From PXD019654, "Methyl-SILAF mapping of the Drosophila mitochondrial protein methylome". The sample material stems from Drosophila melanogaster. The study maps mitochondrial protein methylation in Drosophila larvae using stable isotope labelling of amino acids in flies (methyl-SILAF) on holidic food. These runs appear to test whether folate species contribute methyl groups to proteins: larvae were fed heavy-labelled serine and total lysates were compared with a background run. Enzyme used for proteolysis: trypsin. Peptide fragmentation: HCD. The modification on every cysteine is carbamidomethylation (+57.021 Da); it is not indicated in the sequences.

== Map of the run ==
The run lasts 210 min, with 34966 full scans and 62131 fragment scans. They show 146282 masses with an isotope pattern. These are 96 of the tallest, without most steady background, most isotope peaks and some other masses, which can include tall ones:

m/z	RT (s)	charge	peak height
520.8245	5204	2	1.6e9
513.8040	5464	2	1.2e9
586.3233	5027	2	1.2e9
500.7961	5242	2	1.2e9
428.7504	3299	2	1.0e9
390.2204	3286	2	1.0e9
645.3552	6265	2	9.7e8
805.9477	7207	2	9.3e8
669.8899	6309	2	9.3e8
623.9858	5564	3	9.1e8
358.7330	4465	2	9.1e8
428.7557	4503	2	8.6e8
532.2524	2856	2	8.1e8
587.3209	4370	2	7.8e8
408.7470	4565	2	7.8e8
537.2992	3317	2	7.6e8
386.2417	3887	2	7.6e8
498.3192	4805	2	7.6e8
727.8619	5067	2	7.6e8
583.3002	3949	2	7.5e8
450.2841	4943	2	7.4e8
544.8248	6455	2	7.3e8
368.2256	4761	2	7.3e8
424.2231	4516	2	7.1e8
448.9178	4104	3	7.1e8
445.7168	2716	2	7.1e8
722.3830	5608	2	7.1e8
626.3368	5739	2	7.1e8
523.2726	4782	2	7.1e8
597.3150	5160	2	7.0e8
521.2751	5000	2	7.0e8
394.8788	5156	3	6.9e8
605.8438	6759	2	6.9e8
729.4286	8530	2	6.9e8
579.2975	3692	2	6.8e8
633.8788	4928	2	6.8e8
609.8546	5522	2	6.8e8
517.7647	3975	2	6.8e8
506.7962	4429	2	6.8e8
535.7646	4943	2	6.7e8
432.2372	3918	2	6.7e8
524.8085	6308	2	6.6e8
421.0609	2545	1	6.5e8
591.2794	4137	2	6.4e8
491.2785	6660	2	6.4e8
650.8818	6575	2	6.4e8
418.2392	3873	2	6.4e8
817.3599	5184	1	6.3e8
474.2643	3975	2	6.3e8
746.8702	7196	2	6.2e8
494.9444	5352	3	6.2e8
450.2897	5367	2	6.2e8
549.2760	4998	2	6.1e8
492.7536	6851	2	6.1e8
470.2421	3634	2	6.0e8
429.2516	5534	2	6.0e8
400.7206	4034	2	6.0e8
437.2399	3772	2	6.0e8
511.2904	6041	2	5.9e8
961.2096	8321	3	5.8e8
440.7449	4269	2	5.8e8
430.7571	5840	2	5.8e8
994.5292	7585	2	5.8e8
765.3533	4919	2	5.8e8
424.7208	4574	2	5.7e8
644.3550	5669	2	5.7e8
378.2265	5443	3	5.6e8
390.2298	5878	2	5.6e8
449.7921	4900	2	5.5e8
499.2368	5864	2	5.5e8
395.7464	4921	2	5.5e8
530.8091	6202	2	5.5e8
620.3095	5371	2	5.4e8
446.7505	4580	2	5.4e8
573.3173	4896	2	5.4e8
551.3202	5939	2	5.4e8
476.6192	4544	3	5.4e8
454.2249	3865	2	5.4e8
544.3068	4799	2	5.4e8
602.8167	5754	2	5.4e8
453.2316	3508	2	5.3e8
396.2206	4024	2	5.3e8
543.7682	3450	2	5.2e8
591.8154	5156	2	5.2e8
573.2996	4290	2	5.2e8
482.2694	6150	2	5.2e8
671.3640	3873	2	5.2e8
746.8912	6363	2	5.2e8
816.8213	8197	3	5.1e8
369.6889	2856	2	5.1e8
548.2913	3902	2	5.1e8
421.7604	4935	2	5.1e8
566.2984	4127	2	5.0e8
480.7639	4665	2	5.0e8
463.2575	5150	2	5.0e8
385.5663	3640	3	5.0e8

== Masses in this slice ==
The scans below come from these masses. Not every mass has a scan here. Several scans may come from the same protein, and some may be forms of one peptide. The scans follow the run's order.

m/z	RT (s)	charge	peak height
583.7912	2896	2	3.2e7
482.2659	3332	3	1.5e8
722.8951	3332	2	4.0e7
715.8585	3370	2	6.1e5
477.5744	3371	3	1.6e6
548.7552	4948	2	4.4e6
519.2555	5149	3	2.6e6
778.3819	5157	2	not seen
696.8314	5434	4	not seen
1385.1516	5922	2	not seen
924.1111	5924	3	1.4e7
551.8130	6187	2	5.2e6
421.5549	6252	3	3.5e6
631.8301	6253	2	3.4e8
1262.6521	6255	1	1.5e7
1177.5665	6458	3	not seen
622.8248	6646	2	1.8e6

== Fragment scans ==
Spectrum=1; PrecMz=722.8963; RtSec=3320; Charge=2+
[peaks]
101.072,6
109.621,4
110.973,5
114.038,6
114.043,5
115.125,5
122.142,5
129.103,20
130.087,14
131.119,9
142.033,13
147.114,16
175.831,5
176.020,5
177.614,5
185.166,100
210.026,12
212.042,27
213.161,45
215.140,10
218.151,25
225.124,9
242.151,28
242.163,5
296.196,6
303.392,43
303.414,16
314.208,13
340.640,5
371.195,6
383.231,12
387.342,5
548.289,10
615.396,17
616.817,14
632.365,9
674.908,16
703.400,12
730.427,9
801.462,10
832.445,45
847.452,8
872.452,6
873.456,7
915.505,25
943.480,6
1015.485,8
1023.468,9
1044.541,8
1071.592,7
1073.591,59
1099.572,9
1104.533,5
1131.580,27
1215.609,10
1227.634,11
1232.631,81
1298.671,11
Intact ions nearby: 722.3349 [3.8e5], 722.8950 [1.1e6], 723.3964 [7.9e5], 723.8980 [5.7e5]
Ions assigned:
101.072	Imm-Q
129.103	y1-H2O
130.087	y1-NH3
147.114	y1
185.166	a2
213.161	b2
215.140	int(IT)
218.151	y2
242.151	int(IQ)
296.196	b3-H2O
314.208	b3
383.231	b4-H2O
615.396	y5
616.817	y11++
730.427	y6
801.462	y7
915.505	y8
1044.541	y9
1099.572	b10
1131.580	y10
1215.609	y11-NH3
1227.634	b11
1232.631	y11
1298.671	b12
Interpretation: VITSENAN(+0.98)RIQAK
Reliability: 0.99
Lower-ranked matches: none
From: Glutamate dehydrogenase, mitochondrial (Gdh, P54385)

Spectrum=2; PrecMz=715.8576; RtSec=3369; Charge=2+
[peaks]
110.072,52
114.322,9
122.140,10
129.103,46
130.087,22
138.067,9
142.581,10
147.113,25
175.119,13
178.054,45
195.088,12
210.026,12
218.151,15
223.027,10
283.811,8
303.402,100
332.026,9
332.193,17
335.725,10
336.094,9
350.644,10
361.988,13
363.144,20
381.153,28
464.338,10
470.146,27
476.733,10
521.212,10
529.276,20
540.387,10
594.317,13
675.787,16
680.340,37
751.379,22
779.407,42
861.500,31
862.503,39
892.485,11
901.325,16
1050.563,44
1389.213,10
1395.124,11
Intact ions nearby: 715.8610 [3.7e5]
Ions assigned:
110.072	Imm-H
129.103	y1-H2O
130.087	y1-NH3
147.113	y1
195.088	int(HG)
218.151	y2
332.193	y3
363.144	b3-H2O
381.153	b3
521.212	b5-H2O
594.317	y11++
680.340	y6
751.379	b7
779.407	y7
892.485	y8
1050.563	y10
Interpretation: NEHGTIVGYQNAK
Reliability: 0.99
Lower-ranked matches: none
From: Glutamate dehydrogenase, mitochondrial (Gdh, P54385)

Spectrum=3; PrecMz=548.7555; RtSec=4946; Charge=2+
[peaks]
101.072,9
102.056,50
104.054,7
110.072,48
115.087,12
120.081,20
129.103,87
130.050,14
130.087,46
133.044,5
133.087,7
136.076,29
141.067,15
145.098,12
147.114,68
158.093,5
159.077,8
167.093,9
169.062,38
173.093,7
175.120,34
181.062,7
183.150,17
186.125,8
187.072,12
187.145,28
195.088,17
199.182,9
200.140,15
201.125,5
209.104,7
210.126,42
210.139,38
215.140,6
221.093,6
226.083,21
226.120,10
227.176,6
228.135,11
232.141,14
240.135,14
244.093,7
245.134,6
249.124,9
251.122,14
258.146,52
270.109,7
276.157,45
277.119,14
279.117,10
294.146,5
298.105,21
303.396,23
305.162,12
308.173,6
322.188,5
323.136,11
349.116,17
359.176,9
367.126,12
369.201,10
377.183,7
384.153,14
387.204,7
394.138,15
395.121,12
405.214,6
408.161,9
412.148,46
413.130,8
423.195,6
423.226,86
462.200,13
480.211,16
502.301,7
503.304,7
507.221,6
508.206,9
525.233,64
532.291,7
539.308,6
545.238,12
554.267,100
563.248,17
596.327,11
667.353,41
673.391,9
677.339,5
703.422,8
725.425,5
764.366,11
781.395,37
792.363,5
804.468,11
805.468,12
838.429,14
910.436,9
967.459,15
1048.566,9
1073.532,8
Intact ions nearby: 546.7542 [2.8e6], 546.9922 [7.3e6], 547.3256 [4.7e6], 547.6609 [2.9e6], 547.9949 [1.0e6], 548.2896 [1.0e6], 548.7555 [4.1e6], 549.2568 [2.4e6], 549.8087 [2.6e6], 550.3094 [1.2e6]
Ions assigned:
102.056	a1
104.054	Imm-M
120.081	Imm-F
129.103	y1-H2O
130.087	y1-NH3
147.114	y1
159.077	a2
169.062	b2-H2O
187.072	b2
200.140	int(NL-CO)
226.083	int(EN-H2O)
228.135	int(NL)
244.093	int(EN)
245.134	int(LM)
249.124	int(FE-CO)
251.122	int(MF-CO)
258.146	y2-H2O
276.157	y2
277.119	int(FE)
279.117	int(MF)
298.105	b3-H2O
359.176	int(NLM)
405.214	y3-H2O
408.161	int(MFE)
412.148	b4-H2O
413.130	b4-NH3
423.226	y3
525.233	b5-H2O
554.267	y4
667.353	y5
764.366	y6-NH3
781.395	y6
910.436	y7
967.459	y8
Interpretation: EGENLMFEK
Reliability: 0.99
Lower-ranked matches: none
From: Glutamate dehydrogenase, mitochondrial (Gdh, P54385)

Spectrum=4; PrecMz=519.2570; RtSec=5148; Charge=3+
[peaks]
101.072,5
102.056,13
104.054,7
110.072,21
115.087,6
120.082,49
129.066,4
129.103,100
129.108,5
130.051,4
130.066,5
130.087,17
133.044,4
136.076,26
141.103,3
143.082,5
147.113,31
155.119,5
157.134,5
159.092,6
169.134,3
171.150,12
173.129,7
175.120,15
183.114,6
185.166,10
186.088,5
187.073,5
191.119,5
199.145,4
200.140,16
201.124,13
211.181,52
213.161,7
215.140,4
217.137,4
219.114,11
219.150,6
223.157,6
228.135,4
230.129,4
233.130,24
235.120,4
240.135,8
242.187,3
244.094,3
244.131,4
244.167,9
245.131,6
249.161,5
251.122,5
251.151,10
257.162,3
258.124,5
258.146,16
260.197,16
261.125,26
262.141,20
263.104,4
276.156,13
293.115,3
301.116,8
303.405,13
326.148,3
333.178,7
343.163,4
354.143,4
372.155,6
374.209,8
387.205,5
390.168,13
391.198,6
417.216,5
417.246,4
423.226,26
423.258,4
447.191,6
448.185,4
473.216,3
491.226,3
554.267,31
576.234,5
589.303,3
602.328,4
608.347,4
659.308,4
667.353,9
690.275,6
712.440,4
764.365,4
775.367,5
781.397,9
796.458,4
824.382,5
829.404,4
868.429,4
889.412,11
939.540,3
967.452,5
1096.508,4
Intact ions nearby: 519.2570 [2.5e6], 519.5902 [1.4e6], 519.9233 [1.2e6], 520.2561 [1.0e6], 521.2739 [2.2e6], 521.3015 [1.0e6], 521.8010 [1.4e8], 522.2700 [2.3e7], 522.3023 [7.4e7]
Against scan 3, this peptide measures about 459.25 Da heavier. The peaks in common include scan 3's y1, y2, y3, y4, y5, y6 and y8.
Ions assigned:
102.056	Imm-E
104.054	Imm-M
120.082	Imm-F
129.103	y1-H2O
130.087	y1-NH3
136.076	Imm-Y
147.113	y1
183.114	b2-NH3
200.140	b2
258.146	y2-H2O
276.156	y2
301.116	int(GEN)
372.155	int(PYE-H2O)
390.168	int(PYE)
391.198	y6++
423.226	y3
447.191	int(PYEG)
554.267	y4
576.234	int(PYEGE)
589.303	b5
667.353	y5
690.275	int(PYEGEN)
764.365	y6-NH3
775.367	b7
781.397	y6
889.412	b8
967.452	y8
1096.508	y9
Interpretation: AKPYEGENLMFEK
Reliability: 0.99
Lower-ranked matches: none
From: Glutamate dehydrogenase, mitochondrial (Gdh, P54385)

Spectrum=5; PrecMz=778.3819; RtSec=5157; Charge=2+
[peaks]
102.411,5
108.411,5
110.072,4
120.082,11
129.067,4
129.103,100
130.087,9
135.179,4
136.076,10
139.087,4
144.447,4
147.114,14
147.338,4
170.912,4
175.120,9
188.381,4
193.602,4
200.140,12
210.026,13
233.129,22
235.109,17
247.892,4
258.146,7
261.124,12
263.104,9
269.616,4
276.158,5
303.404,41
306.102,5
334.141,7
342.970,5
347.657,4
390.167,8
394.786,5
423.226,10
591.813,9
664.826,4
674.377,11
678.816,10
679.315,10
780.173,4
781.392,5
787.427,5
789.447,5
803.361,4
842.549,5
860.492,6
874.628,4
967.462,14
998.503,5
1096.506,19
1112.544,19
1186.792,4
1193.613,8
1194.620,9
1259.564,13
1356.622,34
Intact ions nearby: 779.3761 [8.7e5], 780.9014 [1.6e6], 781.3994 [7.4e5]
Same neutral mass as scan 4, in a different charge state and at about the same time. The peaks in common include scan 4's b2, y1, y2, y3, y6, y8 and y9.
Ions assigned:
120.082	Imm-F
129.103	y1-H2O
130.087	y1-NH3
136.076	Imm-Y
147.114	y1
200.140	b2
258.146	y2-H2O
276.158	y2
390.167	int(PYE)
423.226	y3
678.816	y11++
679.315	y11++ isotope
781.392	y6
967.462	y8
1096.506	y9
1259.564	y10
1356.622	y11
Interpretation: AKPYEGENLMFEK
Reliability: 0.99
Lower-ranked matches: none
From: Glutamate dehydrogenase, mitochondrial (Gdh, P54385)

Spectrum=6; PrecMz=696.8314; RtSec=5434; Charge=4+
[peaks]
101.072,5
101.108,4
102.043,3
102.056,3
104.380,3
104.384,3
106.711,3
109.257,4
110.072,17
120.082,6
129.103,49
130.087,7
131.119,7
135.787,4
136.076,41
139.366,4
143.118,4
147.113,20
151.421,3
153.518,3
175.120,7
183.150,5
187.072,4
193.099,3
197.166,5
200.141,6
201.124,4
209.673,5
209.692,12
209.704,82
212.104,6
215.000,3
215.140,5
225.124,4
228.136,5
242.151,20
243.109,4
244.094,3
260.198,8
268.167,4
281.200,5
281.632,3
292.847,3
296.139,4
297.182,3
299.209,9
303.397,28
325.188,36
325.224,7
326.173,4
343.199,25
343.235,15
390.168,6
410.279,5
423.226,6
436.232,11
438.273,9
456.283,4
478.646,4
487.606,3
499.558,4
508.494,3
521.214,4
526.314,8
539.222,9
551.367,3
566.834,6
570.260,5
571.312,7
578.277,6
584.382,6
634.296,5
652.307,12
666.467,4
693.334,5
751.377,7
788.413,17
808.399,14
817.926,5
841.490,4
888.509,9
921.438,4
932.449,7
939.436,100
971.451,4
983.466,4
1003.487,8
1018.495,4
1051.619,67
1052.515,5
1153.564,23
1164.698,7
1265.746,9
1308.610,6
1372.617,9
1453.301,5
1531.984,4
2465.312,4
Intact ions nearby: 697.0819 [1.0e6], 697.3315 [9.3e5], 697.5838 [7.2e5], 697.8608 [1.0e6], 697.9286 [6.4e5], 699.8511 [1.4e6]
Ions assigned:
101.072	Imm-Q
101.108	Imm-K
102.056	Imm-E
110.072	Imm-H
120.082	Imm-F
129.103	y1-H2O
130.087	y1-NH3
136.076	Imm-Y
147.113	y1
244.094	b2
423.226	y3
521.214	b5-H2O
539.222	b5
570.260	y4
634.296	b6-H2O
652.307	b6
751.377	b7
808.399	b8
921.438	b17-NH3++
1308.610	y11-CH4SO
1372.617	y11
Interpretation: NEHGTIVGYQNAKPYEGENLM(+15.99)FEK
Reliability: 0.90
Lower-ranked matches: none
From: Glutamate dehydrogenase, mitochondrial (Gdh, P54385)

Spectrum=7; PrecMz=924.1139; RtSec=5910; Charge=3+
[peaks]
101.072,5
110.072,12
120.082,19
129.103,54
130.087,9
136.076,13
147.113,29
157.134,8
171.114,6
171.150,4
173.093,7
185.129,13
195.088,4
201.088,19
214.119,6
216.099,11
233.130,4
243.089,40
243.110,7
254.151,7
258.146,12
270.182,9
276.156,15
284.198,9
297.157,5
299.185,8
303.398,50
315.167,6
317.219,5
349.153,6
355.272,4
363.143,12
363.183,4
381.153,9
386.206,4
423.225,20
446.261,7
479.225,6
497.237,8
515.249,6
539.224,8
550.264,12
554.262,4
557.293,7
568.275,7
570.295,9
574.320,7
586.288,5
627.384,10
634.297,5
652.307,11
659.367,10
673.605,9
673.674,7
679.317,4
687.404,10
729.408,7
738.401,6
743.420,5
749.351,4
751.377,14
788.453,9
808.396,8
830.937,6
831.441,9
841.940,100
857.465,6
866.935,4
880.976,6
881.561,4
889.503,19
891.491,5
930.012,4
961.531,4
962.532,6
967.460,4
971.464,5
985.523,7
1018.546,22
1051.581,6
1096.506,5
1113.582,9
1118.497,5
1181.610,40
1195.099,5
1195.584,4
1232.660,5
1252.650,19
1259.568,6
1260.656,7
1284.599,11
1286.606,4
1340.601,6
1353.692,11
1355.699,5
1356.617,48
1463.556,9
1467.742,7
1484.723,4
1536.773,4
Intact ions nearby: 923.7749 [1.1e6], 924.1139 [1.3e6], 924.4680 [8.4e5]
Ions assigned:
101.072	Imm-Q
110.072	Imm-H
120.082	Imm-F
129.103	y1-H2O
130.087	y1-NH3
136.076	Imm-Y
147.113	y1
216.099	a2
258.146	y2-H2O
270.182	int(IVG)
276.156	y2
349.153	int(GYQ)
363.143	b3-H2O
381.153	b3
423.225	y3
539.224	b5
550.264	b10++
554.262	y4
634.297	b6-H2O
652.307	b6
751.377	b7
808.396	b8
967.460	y8
971.464	b9
1096.506	y9
1259.568	y10
1284.599	b12
1356.617	y11
1484.723	y12
Interpretation: NEHGTIVGYQNAKPYEGENLMFEK with an M+2 precursor
Reliability: 0.99
Lower-ranked matches: none
From: Glutamate dehydrogenase, mitochondrial (Gdh, P54385)

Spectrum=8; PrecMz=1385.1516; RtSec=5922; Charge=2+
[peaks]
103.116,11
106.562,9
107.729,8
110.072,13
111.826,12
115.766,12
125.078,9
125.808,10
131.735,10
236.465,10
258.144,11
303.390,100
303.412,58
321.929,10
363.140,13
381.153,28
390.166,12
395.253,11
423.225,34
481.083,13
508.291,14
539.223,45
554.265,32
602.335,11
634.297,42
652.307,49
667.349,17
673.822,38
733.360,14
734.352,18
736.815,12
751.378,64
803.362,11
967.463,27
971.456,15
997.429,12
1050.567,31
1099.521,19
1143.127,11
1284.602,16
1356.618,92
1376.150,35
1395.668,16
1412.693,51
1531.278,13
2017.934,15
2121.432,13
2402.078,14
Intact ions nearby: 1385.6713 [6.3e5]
Ions assigned:
110.072	Imm-H
258.144	y2-H2O
363.140	b3-H2O
381.153	b3
390.166	int(PYE)
423.225	y3
539.223	b5
554.265	y4
634.297	b6-H2O
652.307	b6
667.349	y5
733.360	b7-H2O
734.352	b7-NH3
751.378	b7
967.463	y8
971.456	b9
1099.521	b10
1284.602	b12
1356.618	y11
1376.150	prec-NH3++
1395.668	b13-NH3
1412.693	b13
2017.934	y17
Interpretation: NEHGTIVGYQNAKPYEGENLMFEK with an M+1 precursor
Reliability: 0.90
Lower-ranked matches: none
From: Glutamate dehydrogenase, mitochondrial (Gdh, P54385)

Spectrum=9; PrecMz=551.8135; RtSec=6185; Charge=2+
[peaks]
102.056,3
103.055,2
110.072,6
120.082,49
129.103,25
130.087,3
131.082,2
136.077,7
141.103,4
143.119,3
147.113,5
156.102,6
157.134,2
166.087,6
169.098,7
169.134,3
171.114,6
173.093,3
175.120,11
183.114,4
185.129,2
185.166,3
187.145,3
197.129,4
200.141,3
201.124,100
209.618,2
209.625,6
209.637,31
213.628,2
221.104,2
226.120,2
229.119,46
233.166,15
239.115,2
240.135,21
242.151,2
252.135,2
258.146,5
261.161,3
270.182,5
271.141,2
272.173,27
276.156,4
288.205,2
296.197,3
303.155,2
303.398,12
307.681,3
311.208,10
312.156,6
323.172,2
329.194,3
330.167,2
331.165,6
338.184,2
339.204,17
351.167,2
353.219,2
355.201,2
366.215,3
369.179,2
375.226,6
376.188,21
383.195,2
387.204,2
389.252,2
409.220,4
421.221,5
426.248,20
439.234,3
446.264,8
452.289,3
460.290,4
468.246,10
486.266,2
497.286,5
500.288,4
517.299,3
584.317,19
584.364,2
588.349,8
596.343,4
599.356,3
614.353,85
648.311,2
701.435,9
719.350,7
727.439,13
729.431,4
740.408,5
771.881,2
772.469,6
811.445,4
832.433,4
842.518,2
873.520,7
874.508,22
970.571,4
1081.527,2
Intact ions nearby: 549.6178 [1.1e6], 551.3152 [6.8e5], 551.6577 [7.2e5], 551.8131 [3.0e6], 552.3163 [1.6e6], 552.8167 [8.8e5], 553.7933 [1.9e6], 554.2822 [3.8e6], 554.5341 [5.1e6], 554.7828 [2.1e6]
Ions assigned:
102.056	Imm-E
120.082	Imm-F
129.103	y1-H2O
130.087	y1-NH3
141.103	int(PA-CO)
143.119	int(AV-CO)
147.113	y1
169.098	int(PA)
171.114	int(AV)
201.124	a2
229.119	b2
233.166	int(IF-CO)
240.135	int(PAA)
242.151	int(AAV)
258.146	y2-H2O
261.161	int(IF)
276.156	y2
307.681	y6++
339.204	int(PAAV)
353.219	int(IPAA)
375.226	y3
376.188	b3
446.264	y4
468.246	int(PAAVE)
517.299	y5
596.343	y6-H2O
614.353	y6
727.439	y7
874.508	y8
970.571	y9-NH3
Interpretation: DIFIPAAVEK
Reliability: 0.99
Lower-ranked matches: none
From: Glutamate dehydrogenase, mitochondrial (Gdh, P54385)

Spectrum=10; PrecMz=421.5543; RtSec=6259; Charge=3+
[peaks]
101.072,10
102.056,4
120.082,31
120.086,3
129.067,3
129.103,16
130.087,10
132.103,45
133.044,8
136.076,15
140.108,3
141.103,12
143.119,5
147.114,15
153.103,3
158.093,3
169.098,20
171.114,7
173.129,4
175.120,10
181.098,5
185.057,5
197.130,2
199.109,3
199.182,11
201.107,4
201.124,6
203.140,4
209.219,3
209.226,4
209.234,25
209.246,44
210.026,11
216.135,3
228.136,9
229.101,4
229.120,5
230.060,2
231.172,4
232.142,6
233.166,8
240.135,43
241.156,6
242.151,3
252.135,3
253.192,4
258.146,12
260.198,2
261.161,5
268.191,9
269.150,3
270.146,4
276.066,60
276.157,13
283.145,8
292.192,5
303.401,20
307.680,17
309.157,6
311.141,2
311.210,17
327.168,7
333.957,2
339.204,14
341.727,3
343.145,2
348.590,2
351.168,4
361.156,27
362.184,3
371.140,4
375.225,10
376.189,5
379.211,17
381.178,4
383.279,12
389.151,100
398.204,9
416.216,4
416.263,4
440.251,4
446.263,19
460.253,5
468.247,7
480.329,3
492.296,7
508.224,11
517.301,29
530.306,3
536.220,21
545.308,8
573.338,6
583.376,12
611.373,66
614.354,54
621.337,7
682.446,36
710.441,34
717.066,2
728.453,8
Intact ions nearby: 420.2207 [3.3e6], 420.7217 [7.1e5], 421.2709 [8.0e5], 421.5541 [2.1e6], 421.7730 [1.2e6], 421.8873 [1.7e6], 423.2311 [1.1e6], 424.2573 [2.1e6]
Relative to scan 9, the neutral mass is about 160.03 Da heavier. Shared peaks include scan 9's y1, y2, y3, y4, y5, y6 and y6++. Shifted by that mass: that scan's b2 to 389.151 (b3 here), b3 to 536.220 (b4 here).
Ions assigned:
102.056	Imm-E
120.082	Imm-F
129.103	y1-H2O
130.087	y1-NH3
133.044	a1
147.114	y1
240.135	int(PAA)
242.151	int(AAV)
258.146	y2-H2O
276.066	b2
276.157	y2
307.680	y6++
339.204	int(PAAV)
361.156	a3
371.140	b3-H2O
375.225	y3
376.189	int(DIF)
389.151	b3
446.263	y4
468.247	int(PAAVE)
508.224	a4
517.301	y5
536.220	b4
614.354	y6
Interpretation: CDIFIPAAVEK
Reliability: 0.99
Lower-ranked matches: none
From: Glutamate dehydrogenase, mitochondrial (Gdh, P54385)

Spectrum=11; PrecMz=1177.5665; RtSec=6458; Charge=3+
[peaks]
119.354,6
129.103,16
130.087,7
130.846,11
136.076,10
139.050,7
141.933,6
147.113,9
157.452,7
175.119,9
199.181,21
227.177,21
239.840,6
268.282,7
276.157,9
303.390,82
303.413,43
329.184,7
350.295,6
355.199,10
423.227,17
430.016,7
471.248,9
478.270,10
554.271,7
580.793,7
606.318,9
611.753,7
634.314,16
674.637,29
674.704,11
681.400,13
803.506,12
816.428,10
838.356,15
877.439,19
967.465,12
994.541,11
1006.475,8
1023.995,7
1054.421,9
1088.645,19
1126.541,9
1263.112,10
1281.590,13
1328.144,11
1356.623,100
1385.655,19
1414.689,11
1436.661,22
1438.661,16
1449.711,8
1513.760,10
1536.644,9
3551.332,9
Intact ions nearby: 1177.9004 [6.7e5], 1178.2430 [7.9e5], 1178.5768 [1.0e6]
Compared with scan 5, this peptide measures about 1974.93 Da heavier. The peaks in common include scan 5's y1, y2, y3, y8 and y11.
Ions assigned:
129.103	y1-H2O
130.087	y1-NH3
136.076	Imm-Y
147.113	y1
199.181	a2
227.177	b2
276.157	y2
423.227	y3
471.248	b4
554.271	y4
606.318	a5
634.314	b5
877.439	b7
967.465	y8
1006.475	b8
1023.995	b18++
1263.112	y22++
1356.623	y11
1414.689	b12
1513.760	b13
Interpretation: LLEDYKN(+0.98)EHGTIVGYQNAKPYEGENLMFEK
Reliability: 0.90
Lower-ranked matches: none
From: Glutamate dehydrogenase, mitochondrial (Gdh, P54385)

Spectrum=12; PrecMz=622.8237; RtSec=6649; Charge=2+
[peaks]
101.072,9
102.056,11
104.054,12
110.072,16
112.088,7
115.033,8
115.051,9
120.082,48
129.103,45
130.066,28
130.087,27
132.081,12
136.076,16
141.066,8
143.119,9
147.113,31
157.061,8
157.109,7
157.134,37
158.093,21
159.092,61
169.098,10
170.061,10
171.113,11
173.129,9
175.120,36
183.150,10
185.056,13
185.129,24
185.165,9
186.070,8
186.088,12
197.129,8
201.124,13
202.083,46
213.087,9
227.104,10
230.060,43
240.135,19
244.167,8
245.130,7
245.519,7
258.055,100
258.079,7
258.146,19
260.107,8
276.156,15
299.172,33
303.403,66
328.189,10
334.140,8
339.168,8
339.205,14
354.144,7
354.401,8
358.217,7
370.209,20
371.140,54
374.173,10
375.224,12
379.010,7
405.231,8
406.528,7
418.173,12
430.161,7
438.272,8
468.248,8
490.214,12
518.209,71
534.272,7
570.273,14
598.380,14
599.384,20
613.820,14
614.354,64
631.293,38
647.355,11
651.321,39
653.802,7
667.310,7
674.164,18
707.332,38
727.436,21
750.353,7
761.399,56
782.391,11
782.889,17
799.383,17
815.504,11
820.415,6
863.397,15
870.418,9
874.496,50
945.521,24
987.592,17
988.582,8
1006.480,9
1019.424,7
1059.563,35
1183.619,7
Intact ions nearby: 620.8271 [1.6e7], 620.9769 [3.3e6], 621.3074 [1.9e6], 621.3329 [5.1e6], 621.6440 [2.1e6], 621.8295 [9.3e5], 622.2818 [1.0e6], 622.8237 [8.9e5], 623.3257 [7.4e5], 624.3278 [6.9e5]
Compared with scan 10, the neutral mass is about 18.01 Da lighter. The peaks in common include that scan's y1, y2, y3 and y6. Moved by the same mass: that scan's b2 to 258.055, b3 to 371.140, b4 to 518.209.
Ions assigned:
102.056	Imm-E
120.082	Imm-F
129.103	y1-H2O
130.087	y1-NH3
147.113	y1
230.060	a2
240.135	int(PAA)
258.055	b2
258.146	y2-H2O
276.156	y2
339.205	int(PAAV)
371.140	b3
375.224	y3
468.248	int(PAAVE)
490.214	a4
518.209	b4
613.820	prec-H2O++
614.354	y6
631.293	b5
727.436	y7
799.383	b7
870.418	b8
987.592	y9
Interpretation: CD(-18.01)IFIPAAVEK
Reliability: 0.90
Lower-ranked matches: none
From: Glutamate dehydrogenase, mitochondrial (Gdh, P54385)

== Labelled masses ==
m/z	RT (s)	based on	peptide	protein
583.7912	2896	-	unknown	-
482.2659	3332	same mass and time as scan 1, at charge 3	VITSENAN(+0.98)RIQAK	Gdh
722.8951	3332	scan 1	VITSENAN(+0.98)RIQAK	Gdh
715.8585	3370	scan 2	NEHGTIVGYQNAK	Gdh
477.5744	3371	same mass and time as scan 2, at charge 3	NEHGTIVGYQNAK	Gdh
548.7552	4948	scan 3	EGENLMFEK	Gdh
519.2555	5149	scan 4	AKPYEGENLMFEK	Gdh
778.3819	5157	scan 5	AKPYEGENLMFEK	Gdh
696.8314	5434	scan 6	NEHGTIVGYQNAKPYEGENLM(+15.99)FEK	Gdh
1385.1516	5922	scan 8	NEHGTIVGYQNAKPYEGENLMFEK with an M+1 precursor	Gdh
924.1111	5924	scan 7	NEHGTIVGYQNAKPYEGENLMFEK with an M+2 precursor	Gdh
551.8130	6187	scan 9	DIFIPAAVEK	Gdh
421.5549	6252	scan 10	CDIFIPAAVEK	Gdh
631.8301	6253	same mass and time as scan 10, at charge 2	CDIFIPAAVEK	Gdh
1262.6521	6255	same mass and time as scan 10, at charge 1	CDIFIPAAVEK	Gdh
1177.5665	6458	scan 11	LLEDYKN(+0.98)EHGTIVGYQNAKPYEGENLMFEK	Gdh
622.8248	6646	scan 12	CD(-18.01)IFIPAAVEK	Gdh

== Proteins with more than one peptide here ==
- Scans 1, 2, 3, 4, 5, 6, 7, 8, 9, 10, 11 and 12: 8 peptides of Glutamate dehydrogenase, mitochondrial (Gdh, P54385). These scans cover residues 338-391 of its 562 residues.